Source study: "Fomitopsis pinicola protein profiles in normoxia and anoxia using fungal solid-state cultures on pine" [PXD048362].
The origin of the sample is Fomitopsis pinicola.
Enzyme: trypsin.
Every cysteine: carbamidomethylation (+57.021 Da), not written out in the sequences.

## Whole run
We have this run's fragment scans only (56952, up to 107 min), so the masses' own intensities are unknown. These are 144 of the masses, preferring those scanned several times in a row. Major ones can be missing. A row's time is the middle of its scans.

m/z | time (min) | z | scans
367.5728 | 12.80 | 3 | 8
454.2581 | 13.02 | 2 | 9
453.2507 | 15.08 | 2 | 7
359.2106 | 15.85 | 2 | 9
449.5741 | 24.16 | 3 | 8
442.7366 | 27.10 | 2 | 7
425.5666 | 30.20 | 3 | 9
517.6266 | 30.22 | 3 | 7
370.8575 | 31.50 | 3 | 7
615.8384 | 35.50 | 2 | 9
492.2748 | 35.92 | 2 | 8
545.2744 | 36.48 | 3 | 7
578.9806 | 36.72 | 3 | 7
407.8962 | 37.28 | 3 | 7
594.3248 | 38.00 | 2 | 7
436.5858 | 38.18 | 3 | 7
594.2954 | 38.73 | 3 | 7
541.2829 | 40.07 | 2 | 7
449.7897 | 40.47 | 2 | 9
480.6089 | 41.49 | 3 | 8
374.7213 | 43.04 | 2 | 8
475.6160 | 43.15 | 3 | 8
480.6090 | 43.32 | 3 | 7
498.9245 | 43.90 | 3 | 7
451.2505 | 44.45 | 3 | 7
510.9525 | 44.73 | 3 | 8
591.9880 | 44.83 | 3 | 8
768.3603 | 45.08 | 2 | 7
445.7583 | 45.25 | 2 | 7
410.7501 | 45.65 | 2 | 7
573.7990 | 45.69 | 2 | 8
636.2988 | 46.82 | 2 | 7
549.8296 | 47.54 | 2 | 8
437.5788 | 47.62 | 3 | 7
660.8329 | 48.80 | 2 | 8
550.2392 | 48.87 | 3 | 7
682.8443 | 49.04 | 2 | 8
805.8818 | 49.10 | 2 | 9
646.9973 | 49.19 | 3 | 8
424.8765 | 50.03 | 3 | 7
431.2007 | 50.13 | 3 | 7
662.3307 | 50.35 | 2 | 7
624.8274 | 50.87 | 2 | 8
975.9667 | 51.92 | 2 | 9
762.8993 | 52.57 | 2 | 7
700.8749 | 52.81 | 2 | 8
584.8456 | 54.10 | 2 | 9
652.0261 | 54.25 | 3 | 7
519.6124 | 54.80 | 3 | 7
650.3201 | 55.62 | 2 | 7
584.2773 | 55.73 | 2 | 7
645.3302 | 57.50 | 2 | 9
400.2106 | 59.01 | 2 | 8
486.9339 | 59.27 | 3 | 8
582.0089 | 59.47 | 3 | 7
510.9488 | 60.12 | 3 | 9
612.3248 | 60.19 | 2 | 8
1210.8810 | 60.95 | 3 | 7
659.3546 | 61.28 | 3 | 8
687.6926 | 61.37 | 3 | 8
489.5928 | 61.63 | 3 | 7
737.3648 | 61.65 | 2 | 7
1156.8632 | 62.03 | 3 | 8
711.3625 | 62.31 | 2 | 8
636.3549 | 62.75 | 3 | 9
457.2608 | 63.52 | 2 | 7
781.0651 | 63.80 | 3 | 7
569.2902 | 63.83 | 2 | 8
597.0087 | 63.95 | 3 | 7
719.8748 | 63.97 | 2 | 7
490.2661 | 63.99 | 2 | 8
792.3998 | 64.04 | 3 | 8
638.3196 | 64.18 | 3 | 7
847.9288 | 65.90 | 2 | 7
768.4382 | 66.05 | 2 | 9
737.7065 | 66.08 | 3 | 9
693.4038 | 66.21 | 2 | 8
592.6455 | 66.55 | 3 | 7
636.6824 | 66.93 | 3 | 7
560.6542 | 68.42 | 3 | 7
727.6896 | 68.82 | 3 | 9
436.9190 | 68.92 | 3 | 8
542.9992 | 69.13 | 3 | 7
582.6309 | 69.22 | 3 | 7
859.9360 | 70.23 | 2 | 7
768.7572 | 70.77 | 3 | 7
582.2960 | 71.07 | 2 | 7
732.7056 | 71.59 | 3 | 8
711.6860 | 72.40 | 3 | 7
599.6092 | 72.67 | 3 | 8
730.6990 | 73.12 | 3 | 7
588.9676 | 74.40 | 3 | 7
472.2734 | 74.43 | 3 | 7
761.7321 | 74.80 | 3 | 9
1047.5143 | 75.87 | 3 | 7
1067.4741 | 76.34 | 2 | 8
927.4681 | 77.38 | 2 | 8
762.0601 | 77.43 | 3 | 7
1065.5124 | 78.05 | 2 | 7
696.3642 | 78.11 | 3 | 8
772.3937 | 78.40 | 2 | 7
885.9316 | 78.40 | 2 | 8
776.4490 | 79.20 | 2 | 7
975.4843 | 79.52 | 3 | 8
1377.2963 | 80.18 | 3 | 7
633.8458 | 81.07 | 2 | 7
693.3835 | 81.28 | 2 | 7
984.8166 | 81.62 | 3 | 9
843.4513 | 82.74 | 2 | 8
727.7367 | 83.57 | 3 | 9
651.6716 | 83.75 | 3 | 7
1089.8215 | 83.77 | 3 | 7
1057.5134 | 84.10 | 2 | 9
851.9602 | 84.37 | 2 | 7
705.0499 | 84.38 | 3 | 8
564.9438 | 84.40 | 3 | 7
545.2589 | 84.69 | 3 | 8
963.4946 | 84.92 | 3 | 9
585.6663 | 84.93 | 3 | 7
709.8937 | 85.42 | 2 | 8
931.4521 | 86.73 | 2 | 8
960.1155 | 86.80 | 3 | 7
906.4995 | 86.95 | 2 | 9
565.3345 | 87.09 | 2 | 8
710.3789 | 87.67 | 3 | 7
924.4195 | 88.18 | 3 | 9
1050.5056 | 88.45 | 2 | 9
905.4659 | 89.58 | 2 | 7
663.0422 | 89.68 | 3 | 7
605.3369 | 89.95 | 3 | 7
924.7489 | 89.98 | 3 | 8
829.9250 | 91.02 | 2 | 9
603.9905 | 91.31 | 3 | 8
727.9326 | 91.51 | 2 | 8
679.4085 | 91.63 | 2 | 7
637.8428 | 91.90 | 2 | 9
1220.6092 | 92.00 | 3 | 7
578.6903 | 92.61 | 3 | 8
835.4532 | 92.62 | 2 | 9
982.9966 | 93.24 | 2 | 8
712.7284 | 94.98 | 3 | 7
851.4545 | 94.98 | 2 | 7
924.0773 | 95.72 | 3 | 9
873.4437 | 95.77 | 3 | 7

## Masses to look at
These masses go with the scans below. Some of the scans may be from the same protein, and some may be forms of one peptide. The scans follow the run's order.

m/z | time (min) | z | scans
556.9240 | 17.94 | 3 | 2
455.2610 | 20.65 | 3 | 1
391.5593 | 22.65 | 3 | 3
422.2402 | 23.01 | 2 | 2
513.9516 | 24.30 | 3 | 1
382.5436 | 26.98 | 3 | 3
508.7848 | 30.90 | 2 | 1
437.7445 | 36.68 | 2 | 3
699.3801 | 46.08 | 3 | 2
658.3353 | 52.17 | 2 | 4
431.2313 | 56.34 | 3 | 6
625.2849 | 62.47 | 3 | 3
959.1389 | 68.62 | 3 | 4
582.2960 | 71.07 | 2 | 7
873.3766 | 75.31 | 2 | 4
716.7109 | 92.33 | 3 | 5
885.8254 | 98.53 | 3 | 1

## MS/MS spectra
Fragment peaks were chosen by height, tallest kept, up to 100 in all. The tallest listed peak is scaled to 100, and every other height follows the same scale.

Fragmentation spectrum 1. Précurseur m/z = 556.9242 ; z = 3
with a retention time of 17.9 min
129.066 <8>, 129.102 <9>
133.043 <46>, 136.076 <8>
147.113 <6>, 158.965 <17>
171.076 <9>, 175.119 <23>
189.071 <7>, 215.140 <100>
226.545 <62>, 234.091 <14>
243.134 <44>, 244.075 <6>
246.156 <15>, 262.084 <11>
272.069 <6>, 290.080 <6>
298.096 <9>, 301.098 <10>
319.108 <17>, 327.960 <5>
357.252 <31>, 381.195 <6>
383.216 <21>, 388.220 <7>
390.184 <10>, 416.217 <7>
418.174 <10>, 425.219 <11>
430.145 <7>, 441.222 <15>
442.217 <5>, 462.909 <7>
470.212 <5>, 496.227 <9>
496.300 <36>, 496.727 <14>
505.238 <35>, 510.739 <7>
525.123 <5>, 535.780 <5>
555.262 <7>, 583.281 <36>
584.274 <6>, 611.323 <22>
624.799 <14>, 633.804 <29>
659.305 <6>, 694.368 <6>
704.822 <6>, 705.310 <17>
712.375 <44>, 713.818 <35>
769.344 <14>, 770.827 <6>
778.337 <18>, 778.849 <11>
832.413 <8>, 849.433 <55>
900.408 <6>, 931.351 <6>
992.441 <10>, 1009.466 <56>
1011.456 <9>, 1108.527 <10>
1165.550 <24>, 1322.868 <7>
Call: LECTGVCHTDLHAR - 99%
Protein: alcohol dehydrogenase (FOMPIDRAFT_1023704, S8FQI9, Fomitopsis schrenkii)
Matched peaks: y1 = 175.119, y2 = 246.156, y3 = 383.216, y4 = 496.300, y5 = 611.323, y6 = 712.375, y7 = 849.433, y7²⁺ = 425.219, y8 = 1009.466, y8²⁺ = 505.238, y9 = 1108.527, y10 = 1165.550, y10²⁺ = 583.281, y11²⁺ = 633.804, y12²⁺ = 713.818, y13²⁺ = 778.337, b2 = 243.134, y6-H2O = 694.368, y7-NH3 = 832.413, y7-H2O²⁺ = 416.217, y8-NH3 = 992.441, y8-H2O²⁺ = 496.227, y8-NH3²⁺ = 496.727, y11-H2O²⁺ = 624.799, y12-H2O²⁺ = 704.822, y12-NH3²⁺ = 705.310, y13-H2O²⁺ = 769.344, a2 = 215.140, internal CT-CO = 234.091, internal CT-H2O = 244.075, internal CT = 262.084, internal EC-H2O = 272.069, internal EC = 290.080, internal CH = 298.096, internal CTG-H2O = 301.098, internal CTG = 319.108, internal CTGV = 418.174, C(cam) immonium = 133.043

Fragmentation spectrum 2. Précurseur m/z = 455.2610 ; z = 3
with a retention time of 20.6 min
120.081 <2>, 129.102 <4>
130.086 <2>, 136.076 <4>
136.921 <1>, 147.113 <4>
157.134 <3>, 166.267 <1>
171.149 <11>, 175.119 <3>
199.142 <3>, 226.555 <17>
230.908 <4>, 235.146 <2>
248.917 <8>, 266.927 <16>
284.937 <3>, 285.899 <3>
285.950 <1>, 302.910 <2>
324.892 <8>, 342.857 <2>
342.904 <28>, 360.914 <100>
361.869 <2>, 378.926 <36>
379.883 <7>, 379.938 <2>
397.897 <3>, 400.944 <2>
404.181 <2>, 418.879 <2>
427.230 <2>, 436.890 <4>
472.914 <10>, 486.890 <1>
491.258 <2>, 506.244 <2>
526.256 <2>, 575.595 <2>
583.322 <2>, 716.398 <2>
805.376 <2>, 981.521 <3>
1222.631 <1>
Call: VVAIGAHTQGSPVK - 80%; another sequence or form - 20%
Protein: alcohol dehydrogenase (FOMPIDRAFT_1023704, S8FQI9, Fomitopsis schrenkii), if the peptide is right
Matched peaks: y1 = 147.113, y7 = 716.398, y8²⁺ = 427.230, y10 = 981.521, y10²⁺ = 491.258, y12²⁺ = 583.322, b2 = 199.142, y1-H2O = 129.102, y1-NH3 = 130.086, y5-H2O²⁺ = 235.146, a2 = 171.149

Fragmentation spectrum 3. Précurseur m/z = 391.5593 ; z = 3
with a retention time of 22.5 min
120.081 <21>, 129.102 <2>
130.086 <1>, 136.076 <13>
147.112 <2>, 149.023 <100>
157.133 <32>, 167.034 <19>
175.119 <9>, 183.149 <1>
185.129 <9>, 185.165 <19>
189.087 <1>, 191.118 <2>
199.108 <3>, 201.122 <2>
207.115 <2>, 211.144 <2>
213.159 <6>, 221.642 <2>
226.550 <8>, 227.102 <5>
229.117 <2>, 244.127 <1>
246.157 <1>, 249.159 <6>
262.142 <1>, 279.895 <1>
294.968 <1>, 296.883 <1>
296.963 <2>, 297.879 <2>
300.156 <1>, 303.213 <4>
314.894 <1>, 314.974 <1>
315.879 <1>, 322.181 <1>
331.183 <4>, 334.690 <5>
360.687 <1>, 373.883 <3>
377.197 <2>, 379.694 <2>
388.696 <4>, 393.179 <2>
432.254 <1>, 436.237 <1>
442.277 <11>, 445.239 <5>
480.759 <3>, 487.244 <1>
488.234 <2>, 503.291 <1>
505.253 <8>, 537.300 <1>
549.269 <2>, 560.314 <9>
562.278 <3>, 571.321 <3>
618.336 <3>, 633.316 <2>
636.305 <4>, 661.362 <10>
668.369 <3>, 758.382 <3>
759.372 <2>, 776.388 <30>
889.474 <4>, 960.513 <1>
Call: VLAIDTGAEKR - 99%
Protein: alcohol dehydrogenase (FOMPIDRAFT_1023704, S8FQI9, Fomitopsis schrenkii)
Matched peaks: y1 = 175.119, y2 = 303.213, y3 = 432.254, y4 = 503.291, y5 = 560.314, y6 = 661.362, y6²⁺ = 331.183, y7 = 776.388, y7²⁺ = 388.696, y8 = 889.474, y8²⁺ = 445.239, y9 = 960.513, y9²⁺ = 480.759, y10²⁺ = 537.300, b2 = 213.159, y6-H2O²⁺ = 322.181, y7-H2O = 758.382, y7-NH3 = 759.372, y7-H2O²⁺ = 379.694, y8-H2O²⁺ = 436.237, a2 = 185.165, internal AID = 300.156

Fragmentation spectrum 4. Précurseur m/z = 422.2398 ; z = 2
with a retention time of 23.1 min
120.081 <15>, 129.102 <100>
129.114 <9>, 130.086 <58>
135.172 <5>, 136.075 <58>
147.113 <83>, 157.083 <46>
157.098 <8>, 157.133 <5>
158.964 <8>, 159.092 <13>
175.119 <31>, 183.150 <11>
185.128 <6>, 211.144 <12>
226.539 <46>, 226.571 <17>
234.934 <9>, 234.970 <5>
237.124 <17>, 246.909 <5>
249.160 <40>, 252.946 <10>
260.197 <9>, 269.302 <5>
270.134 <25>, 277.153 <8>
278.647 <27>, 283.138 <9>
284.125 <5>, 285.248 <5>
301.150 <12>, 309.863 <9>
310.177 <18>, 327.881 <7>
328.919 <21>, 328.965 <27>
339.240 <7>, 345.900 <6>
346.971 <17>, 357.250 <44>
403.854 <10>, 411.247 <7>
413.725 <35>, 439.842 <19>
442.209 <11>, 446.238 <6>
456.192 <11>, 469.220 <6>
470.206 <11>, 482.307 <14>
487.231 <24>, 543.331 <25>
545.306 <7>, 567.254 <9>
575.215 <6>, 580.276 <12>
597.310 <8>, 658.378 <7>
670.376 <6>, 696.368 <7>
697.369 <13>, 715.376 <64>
Call: KGDWPLK - 99%
Protein: alcohol dehydrogenase (FOMPIDRAFT_1023704, S8FQI9, Fomitopsis schrenkii)
Matched peaks: y1 = 147.113, y2 = 260.197, y3 = 357.250, y4 = 543.331, y6 = 715.376, b3 = 301.150, b4 = 487.231, b6 = 697.369, y1-H2O = 129.102, y1-NH3 = 130.086, y3-H2O = 339.240, b3-H2O = 283.138, b3-NH3 = 284.125, b4-H2O = 469.220, b4-NH3 = 470.206, b5-NH3 = 567.254, prec-NH3²⁺ = 413.725, W immonium = 159.092

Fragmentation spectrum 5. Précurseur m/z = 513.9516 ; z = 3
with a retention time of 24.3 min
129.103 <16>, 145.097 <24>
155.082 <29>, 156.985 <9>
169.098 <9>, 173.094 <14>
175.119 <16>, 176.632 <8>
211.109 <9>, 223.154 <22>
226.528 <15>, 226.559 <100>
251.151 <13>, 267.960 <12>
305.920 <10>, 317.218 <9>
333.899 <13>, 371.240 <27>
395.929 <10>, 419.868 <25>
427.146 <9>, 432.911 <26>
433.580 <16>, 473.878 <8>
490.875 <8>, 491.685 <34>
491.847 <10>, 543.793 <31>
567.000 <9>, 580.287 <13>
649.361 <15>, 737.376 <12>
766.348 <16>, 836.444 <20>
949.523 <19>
Call: ATAPLHIVDNHPVR - 99%
Protein: alcohol dehydrogenase (FOMPIDRAFT_1023704, S8FQI9, Fomitopsis schrenkii)
Matched peaks: y1 = 175.119, y3 = 371.240, y6 = 737.376, y7 = 836.444, y8 = 949.523, y9²⁺ = 543.793, y11³⁺ = 432.911, b2 = 173.094, b2-H2O = 155.082, a2 = 145.097

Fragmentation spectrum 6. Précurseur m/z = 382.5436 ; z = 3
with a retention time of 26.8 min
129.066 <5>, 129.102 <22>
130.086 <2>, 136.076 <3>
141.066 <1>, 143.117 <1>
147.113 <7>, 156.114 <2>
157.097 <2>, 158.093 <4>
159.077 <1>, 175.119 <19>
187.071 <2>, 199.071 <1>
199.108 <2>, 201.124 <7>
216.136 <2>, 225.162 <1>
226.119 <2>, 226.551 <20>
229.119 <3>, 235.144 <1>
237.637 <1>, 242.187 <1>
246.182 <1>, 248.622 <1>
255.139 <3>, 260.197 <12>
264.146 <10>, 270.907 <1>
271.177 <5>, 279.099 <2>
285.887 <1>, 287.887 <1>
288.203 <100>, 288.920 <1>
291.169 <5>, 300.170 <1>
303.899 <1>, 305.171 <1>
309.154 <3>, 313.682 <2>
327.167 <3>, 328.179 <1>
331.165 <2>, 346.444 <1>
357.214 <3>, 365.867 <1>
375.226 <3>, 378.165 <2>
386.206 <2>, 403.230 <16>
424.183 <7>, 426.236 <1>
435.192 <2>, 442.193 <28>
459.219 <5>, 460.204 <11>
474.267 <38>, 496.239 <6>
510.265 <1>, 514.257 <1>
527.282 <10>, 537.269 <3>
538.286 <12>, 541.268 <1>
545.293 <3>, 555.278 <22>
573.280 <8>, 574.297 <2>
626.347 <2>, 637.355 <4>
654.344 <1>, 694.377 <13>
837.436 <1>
Call: ESKDIVADIR - 99%
Protein: alcohol dehydrogenase (FOMPIDRAFT_1023704, S8FQI9, Fomitopsis schrenkii)
Matched peaks: y1 = 175.119, y2 = 288.203, y3 = 403.230, y4 = 474.267, y4²⁺ = 237.637, b4 = 460.204, y1-NH3 = 158.093, y2-NH3 = 271.177, y3-NH3 = 386.206, b2-H2O = 199.071, b3-H2O = 327.167, b4-H2O = 442.193, b5-H2O = 555.278, b6-H2O = 654.344, internal AD-CO = 159.077, internal AD = 187.071, internal DI-CO = 201.124, internal SK = 216.136, internal DI = 229.119, internal KDI = 357.214
Probable second peptide in the scan: AGVYDLK/2 at m/z 383.21, with b2 = 129.066, y1 = 147.113, y2 = 260.197, y3 = 375.226, y4 = 538.286, y5 = 637.355, y6 = 694.377

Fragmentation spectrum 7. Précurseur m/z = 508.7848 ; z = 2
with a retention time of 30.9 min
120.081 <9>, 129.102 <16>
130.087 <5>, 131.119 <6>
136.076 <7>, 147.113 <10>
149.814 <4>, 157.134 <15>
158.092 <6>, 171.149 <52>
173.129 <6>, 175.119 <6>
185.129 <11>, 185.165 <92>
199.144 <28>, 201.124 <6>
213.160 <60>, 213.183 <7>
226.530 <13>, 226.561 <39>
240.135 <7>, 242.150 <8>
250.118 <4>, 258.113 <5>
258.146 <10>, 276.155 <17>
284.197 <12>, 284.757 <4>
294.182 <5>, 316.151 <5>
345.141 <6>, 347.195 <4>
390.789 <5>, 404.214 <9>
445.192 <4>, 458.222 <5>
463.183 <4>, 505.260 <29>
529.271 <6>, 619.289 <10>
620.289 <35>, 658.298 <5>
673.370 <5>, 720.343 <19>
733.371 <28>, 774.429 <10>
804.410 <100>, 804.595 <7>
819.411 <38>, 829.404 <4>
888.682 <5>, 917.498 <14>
Against scan 3, the neutral mass is about 156.10 Da lighter. Recurring here: that scan's b2. Moved by the same mass: that scan's y2 to 147.113 (y1 here), y3 to 276.155 (y2 here), y4 to 347.195 (y3 here), y5 to 404.214 (y4 here), y6 to 505.260 (y5 here).
Call: VLAIDTGAEK - 99%
Protein: alcohol dehydrogenase (FOMPIDRAFT_1023704, S8FQI9, Fomitopsis schrenkii)
Matched peaks: y1 = 147.113, y2 = 276.155, y3 = 347.195, y4 = 404.214, y5 = 505.260, y6 = 620.289, y7 = 733.371, y8 = 804.410, y9 = 917.498, b2 = 213.160, b3 = 284.197, y1-H2O = 129.102, y1-NH3 = 130.087, y2-H2O = 258.146, a2 = 185.165, internal LA-CO = 157.134, internal LA = 185.129, internal DTGA = 345.141

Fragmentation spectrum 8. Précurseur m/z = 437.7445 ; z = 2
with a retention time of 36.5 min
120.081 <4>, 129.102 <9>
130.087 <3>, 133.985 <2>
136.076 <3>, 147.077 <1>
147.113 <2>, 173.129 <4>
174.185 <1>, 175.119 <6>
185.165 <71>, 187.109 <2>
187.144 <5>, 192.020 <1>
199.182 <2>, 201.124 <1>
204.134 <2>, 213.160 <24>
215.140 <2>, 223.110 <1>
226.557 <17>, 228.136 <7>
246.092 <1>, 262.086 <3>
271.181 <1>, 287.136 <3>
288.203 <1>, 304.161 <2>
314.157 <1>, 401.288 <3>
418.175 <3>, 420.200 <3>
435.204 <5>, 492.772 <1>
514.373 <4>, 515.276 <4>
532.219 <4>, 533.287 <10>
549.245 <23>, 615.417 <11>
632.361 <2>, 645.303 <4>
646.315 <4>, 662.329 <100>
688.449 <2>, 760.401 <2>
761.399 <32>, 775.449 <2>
Call: IVLNMRE - 90%
Protein: alcohol dehydrogenase (FOMPIDRAFT_1023704, S8FQI9, Fomitopsis schrenkii)
Matched peaks: y2 = 304.161, y3 = 435.204, y4 = 549.245, y5 = 662.329, y6 = 761.399, b2 = 213.160, y2-NH3 = 287.136, y3-NH3 = 418.175, y4-NH3 = 532.219, y5-NH3 = 645.303, a2 = 185.165, internal LN = 228.136, internal NM = 246.092, internal LNMR = 515.276

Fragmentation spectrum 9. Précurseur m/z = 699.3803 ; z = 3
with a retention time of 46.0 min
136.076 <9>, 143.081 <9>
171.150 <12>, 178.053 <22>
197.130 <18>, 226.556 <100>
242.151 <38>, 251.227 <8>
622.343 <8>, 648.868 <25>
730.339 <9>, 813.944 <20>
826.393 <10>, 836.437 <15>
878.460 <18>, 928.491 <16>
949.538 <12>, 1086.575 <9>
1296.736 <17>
Call: AAVVESATAPLHIVDNHPVR - 90%
Protein: alcohol dehydrogenase (FOMPIDRAFT_1023704, S8FQI9, Fomitopsis schrenkii)
Matched peaks: y5 = 622.343, y7 = 836.437, y8 = 949.538, y9 = 1086.575, y11 = 1296.736, y11²⁺ = 648.868, y15²⁺ = 813.944, y16²⁺ = 878.460, b2 = 143.081, b3 = 242.151, internal PV = 197.130

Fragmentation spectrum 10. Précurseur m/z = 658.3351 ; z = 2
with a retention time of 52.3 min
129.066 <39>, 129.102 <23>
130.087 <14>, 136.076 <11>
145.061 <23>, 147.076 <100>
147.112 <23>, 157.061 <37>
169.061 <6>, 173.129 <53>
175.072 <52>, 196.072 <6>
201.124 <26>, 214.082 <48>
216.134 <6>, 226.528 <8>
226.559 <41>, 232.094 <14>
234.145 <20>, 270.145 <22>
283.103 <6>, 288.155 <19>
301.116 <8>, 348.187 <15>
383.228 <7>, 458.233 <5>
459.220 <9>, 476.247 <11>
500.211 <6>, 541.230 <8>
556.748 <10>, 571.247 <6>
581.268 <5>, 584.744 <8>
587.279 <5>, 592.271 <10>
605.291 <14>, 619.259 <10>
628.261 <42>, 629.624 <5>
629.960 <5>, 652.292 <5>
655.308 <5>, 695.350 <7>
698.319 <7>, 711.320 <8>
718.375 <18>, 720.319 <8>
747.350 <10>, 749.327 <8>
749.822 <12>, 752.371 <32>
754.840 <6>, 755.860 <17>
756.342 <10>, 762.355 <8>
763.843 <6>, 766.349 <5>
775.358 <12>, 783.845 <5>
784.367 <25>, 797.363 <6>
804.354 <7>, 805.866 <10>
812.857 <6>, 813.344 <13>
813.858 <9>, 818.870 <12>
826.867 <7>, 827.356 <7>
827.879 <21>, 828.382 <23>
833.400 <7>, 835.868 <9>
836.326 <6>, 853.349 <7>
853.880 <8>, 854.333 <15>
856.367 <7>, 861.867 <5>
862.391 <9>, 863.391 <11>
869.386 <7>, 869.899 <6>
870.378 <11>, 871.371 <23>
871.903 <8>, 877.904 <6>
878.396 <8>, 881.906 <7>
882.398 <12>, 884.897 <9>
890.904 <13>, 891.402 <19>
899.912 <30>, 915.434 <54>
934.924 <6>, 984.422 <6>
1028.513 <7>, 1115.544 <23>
Call: SISIYGSYVGNR - 90%
Protein: alcohol dehydrogenase (FOMPIDRAFT_1023704, S8FQI9, Fomitopsis schrenkii)
Matched peaks: y6 = 695.350, y7 = 752.371, y8 = 915.434, y9 = 1028.513, y10 = 1115.544, b2 = 201.124, b3 = 288.155, b3-H2O = 270.145, b4-H2O = 383.228, a2 = 173.129, Y immonium = 136.076

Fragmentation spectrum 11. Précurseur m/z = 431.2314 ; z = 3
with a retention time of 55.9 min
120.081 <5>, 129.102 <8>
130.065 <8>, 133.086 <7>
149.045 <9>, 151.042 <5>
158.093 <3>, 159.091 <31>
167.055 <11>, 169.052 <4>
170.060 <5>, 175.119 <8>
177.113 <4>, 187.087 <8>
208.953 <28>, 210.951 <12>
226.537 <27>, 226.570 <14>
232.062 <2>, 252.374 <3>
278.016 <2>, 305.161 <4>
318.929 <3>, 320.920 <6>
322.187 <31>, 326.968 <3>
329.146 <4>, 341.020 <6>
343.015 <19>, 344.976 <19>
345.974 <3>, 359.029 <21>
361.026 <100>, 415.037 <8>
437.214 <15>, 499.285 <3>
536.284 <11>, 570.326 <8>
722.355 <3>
Call: KLGAEAWVDFR - 99%
Protein: alcohol dehydrogenase (FOMPIDRAFT_1023704, S8FQI9, Fomitopsis schrenkii)
Matched peaks: y1 = 175.119, y2 = 322.187, y3 = 437.214, y4 = 536.284, y5 = 722.355, b5 = 499.285, b6 = 570.326, y1-NH3 = 158.093, y2-NH3 = 305.161, b4-NH3²⁺ = 177.113, internal GAEA = 329.146, F immonium = 120.081, W immonium = 159.091

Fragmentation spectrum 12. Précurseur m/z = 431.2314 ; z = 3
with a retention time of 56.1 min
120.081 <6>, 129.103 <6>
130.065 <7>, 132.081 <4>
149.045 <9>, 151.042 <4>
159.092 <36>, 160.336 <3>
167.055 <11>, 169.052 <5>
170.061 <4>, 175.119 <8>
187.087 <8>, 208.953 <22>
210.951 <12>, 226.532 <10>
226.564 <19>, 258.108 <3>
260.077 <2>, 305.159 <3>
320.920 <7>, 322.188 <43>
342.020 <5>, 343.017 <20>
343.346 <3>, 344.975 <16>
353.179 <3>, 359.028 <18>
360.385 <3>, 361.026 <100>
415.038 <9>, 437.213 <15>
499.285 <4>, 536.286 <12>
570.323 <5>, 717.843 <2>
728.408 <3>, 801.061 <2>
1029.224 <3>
The same precursor as scan 11 and at about the same time. The peaks in common include that scan's b5, b6, y1, y2, y3 and y4.
Call: KLGAEAWVDFR - 99%
Protein: alcohol dehydrogenase (FOMPIDRAFT_1023704, S8FQI9, Fomitopsis schrenkii)
Matched peaks: y1 = 175.119, y2 = 322.188, y3 = 437.213, y4 = 536.286, b5 = 499.285, b6 = 570.323, y2-NH3 = 305.159, internal GAE = 258.108, F immonium = 120.081, W immonium = 159.092

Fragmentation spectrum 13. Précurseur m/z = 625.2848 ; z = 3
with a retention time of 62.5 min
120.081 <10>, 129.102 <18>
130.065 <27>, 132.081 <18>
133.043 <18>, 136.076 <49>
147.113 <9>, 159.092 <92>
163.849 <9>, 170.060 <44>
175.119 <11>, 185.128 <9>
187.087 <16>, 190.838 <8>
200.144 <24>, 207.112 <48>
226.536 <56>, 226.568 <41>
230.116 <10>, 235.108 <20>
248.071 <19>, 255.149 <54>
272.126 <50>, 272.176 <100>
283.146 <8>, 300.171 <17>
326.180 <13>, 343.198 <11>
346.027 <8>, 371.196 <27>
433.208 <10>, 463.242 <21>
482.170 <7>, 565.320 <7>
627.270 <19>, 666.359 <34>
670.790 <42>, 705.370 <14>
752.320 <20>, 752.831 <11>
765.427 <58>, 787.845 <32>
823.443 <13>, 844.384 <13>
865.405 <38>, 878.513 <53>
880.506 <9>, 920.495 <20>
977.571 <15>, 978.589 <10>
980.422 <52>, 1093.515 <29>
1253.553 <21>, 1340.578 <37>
Call: WLAYSCLDCELCRK - 99%
Protein: alcohol dehydrogenase (FOMPIDRAFT_1023704, S8FQI9, Fomitopsis schrenkii)
Matched peaks: y1 = 147.113, y3 = 463.242, y5 = 705.370, y6 = 865.405, y6²⁺ = 433.208, y7 = 980.422, y8 = 1093.515, y9 = 1253.553, y9²⁺ = 627.270, y10 = 1340.578, y10²⁺ = 670.790, y11²⁺ = 752.320, y12²⁺ = 787.845, y13²⁺ = 844.384, b2 = 300.171, y1-H2O = 129.102, a2 = 272.176, internal LA = 185.128, internal AY-CO = 207.112, internal AY = 235.108, internal SC = 248.071, internal AYSC = 482.170, C(cam) immonium = 133.043, Y immonium = 136.076, W immonium = 159.092

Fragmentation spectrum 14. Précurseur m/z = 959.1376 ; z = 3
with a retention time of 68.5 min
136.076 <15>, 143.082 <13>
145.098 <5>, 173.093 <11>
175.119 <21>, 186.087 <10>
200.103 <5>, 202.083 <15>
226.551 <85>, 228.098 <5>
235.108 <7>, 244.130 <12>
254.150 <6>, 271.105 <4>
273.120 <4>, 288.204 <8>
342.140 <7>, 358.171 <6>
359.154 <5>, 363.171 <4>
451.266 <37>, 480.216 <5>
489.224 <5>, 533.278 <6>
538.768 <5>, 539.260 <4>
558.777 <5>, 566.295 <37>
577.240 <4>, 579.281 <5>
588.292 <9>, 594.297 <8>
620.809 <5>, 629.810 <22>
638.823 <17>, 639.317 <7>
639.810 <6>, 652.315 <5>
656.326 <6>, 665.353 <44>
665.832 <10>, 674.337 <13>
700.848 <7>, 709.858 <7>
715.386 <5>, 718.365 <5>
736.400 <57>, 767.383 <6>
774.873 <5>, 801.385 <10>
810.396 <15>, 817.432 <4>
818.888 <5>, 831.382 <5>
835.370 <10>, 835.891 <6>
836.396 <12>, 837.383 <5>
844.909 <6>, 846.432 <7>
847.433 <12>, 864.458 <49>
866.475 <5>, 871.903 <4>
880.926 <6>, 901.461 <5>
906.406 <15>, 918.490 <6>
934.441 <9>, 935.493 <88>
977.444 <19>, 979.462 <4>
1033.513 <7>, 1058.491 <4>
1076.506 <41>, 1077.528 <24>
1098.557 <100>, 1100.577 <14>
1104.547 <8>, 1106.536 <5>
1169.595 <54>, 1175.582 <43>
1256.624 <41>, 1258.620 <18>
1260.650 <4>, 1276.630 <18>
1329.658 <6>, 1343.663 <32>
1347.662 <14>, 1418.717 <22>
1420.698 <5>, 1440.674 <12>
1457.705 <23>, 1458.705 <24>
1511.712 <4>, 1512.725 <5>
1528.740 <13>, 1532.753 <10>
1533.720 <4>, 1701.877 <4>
Call: AATDGQGPHAAVVTAANSSAYAQAVDYLR - 99%
Protein: alcohol dehydrogenase (FOMPIDRAFT_1023704, S8FQI9, Fomitopsis schrenkii)
Matched peaks: y1 = 175.119, y2 = 288.204, y3 = 451.266, y4 = 566.295, y5 = 665.353, y6 = 736.400, y7 = 864.458, y8 = 935.493, y9 = 1098.557, y10 = 1169.595, y11 = 1256.624, y12 = 1343.663, y13 = 1457.705, y14 = 1528.740, b2 = 143.082, b3 = 244.130, b4 = 359.154, b9 = 835.370, b10 = 906.406, b11 = 977.444, b11²⁺ = 489.224, b12 = 1076.506, b12²⁺ = 538.768, b13 = 1175.582, b13²⁺ = 588.292, b14 = 1276.630, b14²⁺ = 638.823, b15 = 1347.662, b15²⁺ = 674.337, b16 = 1418.717, b16²⁺ = 709.858, b17 = 1532.753, b18²⁺ = 810.396, y7-NH3 = 847.433, y13-NH3 = 1440.674, y14-NH3 = 1511.712, b11-H2O²⁺ = 480.216, b12-H2O = 1058.491, b13-H2O²⁺ = 579.281, b14-H2O = 1258.620, b14-H2O²⁺ = 629.810, b15-H2O = 1329.658, b15-NH3²⁺ = 665.832, b16-H2O²⁺ = 700.848, b18-H2O²⁺ = 801.385, b19-H2O²⁺ = 844.909, b20-NH3²⁺ = 880.926, internal AT-CO = 145.098, internal AT = 173.093, internal GQ = 186.087, internal AQ = 200.103, internal NS = 202.083, internal AY = 235.108, internal ANS = 273.120, internal TAAN = 358.171, Y immonium = 136.076, y13 iso1 = 1458.705, y14-NH3 iso1 = 1512.725

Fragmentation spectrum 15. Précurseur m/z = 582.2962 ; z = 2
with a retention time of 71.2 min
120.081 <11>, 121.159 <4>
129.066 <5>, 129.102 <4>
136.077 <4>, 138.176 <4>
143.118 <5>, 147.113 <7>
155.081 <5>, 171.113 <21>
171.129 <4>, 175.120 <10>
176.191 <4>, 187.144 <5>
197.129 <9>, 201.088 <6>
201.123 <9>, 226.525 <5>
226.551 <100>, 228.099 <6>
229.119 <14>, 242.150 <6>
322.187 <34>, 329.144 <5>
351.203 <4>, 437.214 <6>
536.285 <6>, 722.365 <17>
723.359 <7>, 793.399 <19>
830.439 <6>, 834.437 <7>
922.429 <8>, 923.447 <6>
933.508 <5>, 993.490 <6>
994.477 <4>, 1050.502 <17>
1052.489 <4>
Against scan 11, this peptide measures about 128.09 Da lighter. Recurring here: scan 11's y1, y2, y3, y4 and y5.
Call: LGAEAWVDFR - 99%
Protein: alcohol dehydrogenase (FOMPIDRAFT_1023704, S8FQI9, Fomitopsis schrenkii)
Matched peaks: y1 = 175.120, y2 = 322.187, y3 = 437.214, y4 = 536.285, y5 = 722.365, y6 = 793.399, y8 = 993.490, y9 = 1050.502, b2 = 171.113, b3 = 242.150, a2 = 143.118, internal GA = 129.066, internal AE = 201.088, internal GAEA = 329.144, F immonium = 120.081

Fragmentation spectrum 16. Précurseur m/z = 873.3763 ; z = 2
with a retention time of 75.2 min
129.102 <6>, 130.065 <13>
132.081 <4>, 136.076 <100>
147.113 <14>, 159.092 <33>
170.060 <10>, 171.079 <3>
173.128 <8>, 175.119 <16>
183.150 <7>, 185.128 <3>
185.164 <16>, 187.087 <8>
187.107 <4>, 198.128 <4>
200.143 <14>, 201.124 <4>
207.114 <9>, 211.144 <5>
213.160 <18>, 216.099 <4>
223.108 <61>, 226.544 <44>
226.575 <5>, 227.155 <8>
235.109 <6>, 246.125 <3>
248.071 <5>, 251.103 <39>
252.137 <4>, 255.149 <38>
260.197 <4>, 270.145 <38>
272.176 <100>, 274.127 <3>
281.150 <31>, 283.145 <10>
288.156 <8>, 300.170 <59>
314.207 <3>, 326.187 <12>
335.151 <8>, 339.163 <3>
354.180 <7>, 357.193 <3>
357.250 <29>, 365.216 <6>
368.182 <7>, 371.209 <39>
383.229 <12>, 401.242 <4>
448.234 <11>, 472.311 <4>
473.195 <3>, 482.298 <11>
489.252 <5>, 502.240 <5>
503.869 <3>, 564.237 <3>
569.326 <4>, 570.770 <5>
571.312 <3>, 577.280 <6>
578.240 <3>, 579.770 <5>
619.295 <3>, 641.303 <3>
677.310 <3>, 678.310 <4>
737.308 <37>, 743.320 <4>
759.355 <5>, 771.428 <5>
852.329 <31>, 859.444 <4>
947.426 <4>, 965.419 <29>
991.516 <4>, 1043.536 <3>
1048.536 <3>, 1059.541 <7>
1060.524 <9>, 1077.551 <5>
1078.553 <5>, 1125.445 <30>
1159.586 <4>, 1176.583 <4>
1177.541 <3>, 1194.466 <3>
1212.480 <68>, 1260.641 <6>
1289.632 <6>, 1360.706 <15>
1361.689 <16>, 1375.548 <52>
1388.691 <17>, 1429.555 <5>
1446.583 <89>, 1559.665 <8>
Relative to scan 13, this peptide measures about 128.09 Da lighter. Shared peaks include that scan's b2. Moved by the same mass: that scan's y3 to 335.151 (y2 here), y5 to 577.280 (y4 here), y6 to 737.308 (y5 here), y7 to 852.329 (y6 here), y8 to 965.419 (y7 here).
Call: WLAYSCLDCELCR - 99%
Protein: alcohol dehydrogenase (FOMPIDRAFT_1023704, S8FQI9, Fomitopsis schrenkii)
Matched peaks: y1 = 175.119, y2 = 335.151, y3 = 448.234, y4 = 577.280, y5 = 737.308, y6 = 852.329, y7 = 965.419, y8 = 1125.445, y9 = 1212.480, y10 = 1375.548, y11 = 1446.583, y12 = 1559.665, b2 = 300.170, b3 = 371.209, y9-H2O = 1194.466, y11-NH3 = 1429.555, a2 = 272.176, internal LA = 185.128, internal AY-CO = 207.114, internal YS-CO = 223.108, internal AY = 235.109, internal SC = 248.071, internal YS = 251.103, Y immonium = 136.076, W immonium = 159.092

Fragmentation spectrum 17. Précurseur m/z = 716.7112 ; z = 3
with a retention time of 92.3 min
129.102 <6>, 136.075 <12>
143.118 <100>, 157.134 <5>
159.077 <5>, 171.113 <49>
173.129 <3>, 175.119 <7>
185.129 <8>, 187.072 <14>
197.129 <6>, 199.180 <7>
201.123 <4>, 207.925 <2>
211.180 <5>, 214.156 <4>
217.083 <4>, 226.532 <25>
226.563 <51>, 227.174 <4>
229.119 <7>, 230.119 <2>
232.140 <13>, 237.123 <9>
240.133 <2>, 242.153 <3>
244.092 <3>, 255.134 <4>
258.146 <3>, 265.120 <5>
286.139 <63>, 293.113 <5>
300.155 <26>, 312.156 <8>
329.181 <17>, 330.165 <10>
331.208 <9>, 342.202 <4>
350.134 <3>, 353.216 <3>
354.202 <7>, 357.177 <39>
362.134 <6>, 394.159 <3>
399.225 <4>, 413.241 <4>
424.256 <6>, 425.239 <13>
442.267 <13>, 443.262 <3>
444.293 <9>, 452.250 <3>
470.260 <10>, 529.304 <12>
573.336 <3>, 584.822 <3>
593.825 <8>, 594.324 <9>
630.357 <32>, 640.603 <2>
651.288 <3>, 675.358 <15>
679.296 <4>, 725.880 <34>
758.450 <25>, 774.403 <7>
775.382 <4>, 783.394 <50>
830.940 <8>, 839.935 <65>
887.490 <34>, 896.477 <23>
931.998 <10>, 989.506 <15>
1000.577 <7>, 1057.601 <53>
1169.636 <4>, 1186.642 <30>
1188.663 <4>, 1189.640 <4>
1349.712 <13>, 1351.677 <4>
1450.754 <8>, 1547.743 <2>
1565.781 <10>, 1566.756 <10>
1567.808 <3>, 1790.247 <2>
Call: GLDALLDTYEGLEKGEIVGR - 99%
Protein: alcohol dehydrogenase (FOMPIDRAFT_1023704, S8FQI9, Fomitopsis schrenkii)
Matched peaks: y1 = 175.119, y2 = 232.140, y3 = 331.208, y4 = 444.293, y5 = 573.336, y6 = 630.357, y7 = 758.450, y8 = 887.490, y9 = 1000.577, y10 = 1057.601, y10²⁺ = 529.304, y11 = 1186.642, y11²⁺ = 593.825, y12 = 1349.712, y12²⁺ = 675.358, y13 = 1450.754, y13²⁺ = 725.880, y14 = 1565.781, y14²⁺ = 783.394, y15²⁺ = 839.935, y16²⁺ = 896.477, y17²⁺ = 931.998, y18²⁺ = 989.506, b2 = 171.113, b3 = 286.139, b4 = 357.177, b5 = 470.260, y11-H2O²⁺ = 584.822, b5-H2O = 452.250, a2 = 143.118, a3 = 258.146, a4 = 329.181, a5 = 442.267, internal AL-CO = 157.134, internal DA-CO = 159.077, internal AL = 185.129, internal DA = 187.072, internal LL-CO = 199.180, internal LD-CO = 201.123, internal DT = 217.083, internal LL = 227.174, internal LD = 229.119, internal TY-CO = 237.123, internal TY = 265.120, internal YE = 293.113, internal LDA = 300.155, internal LDT-H2O = 312.156, internal LDT = 330.165, internal LLD = 342.202, internal YEG = 350.134, internal TYE = 394.159, internal GEIV = 399.225, internal LDAL = 413.241, Y immonium = 136.075, y11²⁺ iso1 = 594.324

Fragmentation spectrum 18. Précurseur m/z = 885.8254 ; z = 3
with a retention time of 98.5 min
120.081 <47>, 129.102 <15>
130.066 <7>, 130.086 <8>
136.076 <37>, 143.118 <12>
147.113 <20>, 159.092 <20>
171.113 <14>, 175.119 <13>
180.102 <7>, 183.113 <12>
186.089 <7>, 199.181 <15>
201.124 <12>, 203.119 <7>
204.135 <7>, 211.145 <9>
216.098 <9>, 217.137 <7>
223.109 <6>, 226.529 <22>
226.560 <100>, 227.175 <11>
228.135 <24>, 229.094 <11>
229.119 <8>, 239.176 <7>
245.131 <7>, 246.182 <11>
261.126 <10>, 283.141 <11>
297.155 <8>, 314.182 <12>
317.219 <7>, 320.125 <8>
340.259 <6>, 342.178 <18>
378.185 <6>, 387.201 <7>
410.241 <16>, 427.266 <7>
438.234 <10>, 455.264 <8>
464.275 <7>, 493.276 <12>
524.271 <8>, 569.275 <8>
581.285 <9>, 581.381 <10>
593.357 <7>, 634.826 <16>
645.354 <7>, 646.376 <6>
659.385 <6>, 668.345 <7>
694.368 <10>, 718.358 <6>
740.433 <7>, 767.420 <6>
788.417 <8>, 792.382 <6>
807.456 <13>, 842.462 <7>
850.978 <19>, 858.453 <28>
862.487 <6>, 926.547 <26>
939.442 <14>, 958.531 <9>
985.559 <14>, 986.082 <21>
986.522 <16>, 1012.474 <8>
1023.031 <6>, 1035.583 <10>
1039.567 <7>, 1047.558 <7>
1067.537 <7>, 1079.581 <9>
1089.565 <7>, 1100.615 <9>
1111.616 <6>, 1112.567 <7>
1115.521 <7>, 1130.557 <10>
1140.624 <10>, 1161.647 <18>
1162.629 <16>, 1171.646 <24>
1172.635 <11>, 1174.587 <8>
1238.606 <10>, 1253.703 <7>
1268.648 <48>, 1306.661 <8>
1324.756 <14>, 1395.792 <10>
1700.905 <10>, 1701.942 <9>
Call: LGGNLMVVGLPAHAALTADIFFTVVK selected as M+1 - 70%; LGGN(deam)LMVVGLPAHAALTADIFFTVVK - 20%
The 1 Da shift has two readings: isotope or deamidation.
Protein: alcohol dehydrogenase (FOMPIDRAFT_1023704, S8FQI9, Fomitopsis schrenkii)
Matched peaks for the first candidate: y1 = 147.113, y2 = 246.182, y5 = 593.357, y6 = 740.433, y7²⁺ = 427.266, y9 = 1039.567, y10 = 1140.624, y11 = 1253.703, y12 = 1324.756, y13 = 1395.792, y16²⁺ = 850.978, y19²⁺ = 985.559, y21²⁺ = 1100.615, b2 = 171.113, b3 = 228.135, b4 = 342.178, b5 = 455.264, y1-H2O = 129.102, y1-NH3 = 130.086, y16-NH3²⁺ = 842.462, b5-NH3 = 438.234, b6-NH3 = 569.275, b7-NH3 = 668.345, b8-NH3 = 767.420, a2 = 143.118, a4 = 314.182, internal GGN = 229.094, F immonium = 120.081

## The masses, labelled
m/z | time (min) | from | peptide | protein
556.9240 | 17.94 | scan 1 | LECTGVCHTDLHAR | alcohol dehydrogenase (S8FQI9)
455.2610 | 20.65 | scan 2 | VVAIGAHTQGSPVK (uncertain) | alcohol dehydrogenase (S8FQI9), if the peptide is right
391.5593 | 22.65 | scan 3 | VLAIDTGAEKR | alcohol dehydrogenase (S8FQI9)
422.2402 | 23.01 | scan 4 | KGDWPLK | alcohol dehydrogenase (S8FQI9)
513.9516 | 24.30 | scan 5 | ATAPLHIVDNHPVR | alcohol dehydrogenase (S8FQI9)
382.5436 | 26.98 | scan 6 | ESKDIVADIR | alcohol dehydrogenase (S8FQI9)
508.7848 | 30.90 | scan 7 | VLAIDTGAEK | alcohol dehydrogenase (S8FQI9)
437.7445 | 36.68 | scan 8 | IVLNMRE | alcohol dehydrogenase (S8FQI9)
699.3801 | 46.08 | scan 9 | AAVVESATAPLHIVDNHPVR | alcohol dehydrogenase (S8FQI9)
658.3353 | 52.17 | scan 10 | SISIYGSYVGNR | alcohol dehydrogenase (S8FQI9)
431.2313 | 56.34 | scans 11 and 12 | KLGAEAWVDFR | alcohol dehydrogenase (S8FQI9)
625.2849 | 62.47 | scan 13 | WLAYSCLDCELCRK | alcohol dehydrogenase (S8FQI9)
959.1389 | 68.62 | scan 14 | AATDGQGPHAAVVTAANSSAYAQAVDYLR | alcohol dehydrogenase (S8FQI9)
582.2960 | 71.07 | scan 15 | LGAEAWVDFR | alcohol dehydrogenase (S8FQI9)
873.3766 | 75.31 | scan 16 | WLAYSCLDCELCR | alcohol dehydrogenase (S8FQI9)
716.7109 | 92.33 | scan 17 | GLDALLDTYEGLEKGEIVGR | alcohol dehydrogenase (S8FQI9)
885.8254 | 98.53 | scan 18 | LGGNLMVVGLPAHAALTADIFFTVVK selected as M+1 (uncertain) | alcohol dehydrogenase (S8FQI9)

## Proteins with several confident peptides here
- Scans 1, 3, 4, 5, 6, 7, 8, 9, 10, 11, 12, 13, 14, 15, 16, 17 and 18: 16 peptides of alcohol dehydrogenase (FOMPIDRAFT_1023704, S8FQI9, Fomitopsis schrenkii). These scans cover residues 14-33, 47-67, 104-117, 209-219, 224-311 and 334-360 of its 360 residues. Scan 2 may belong here too.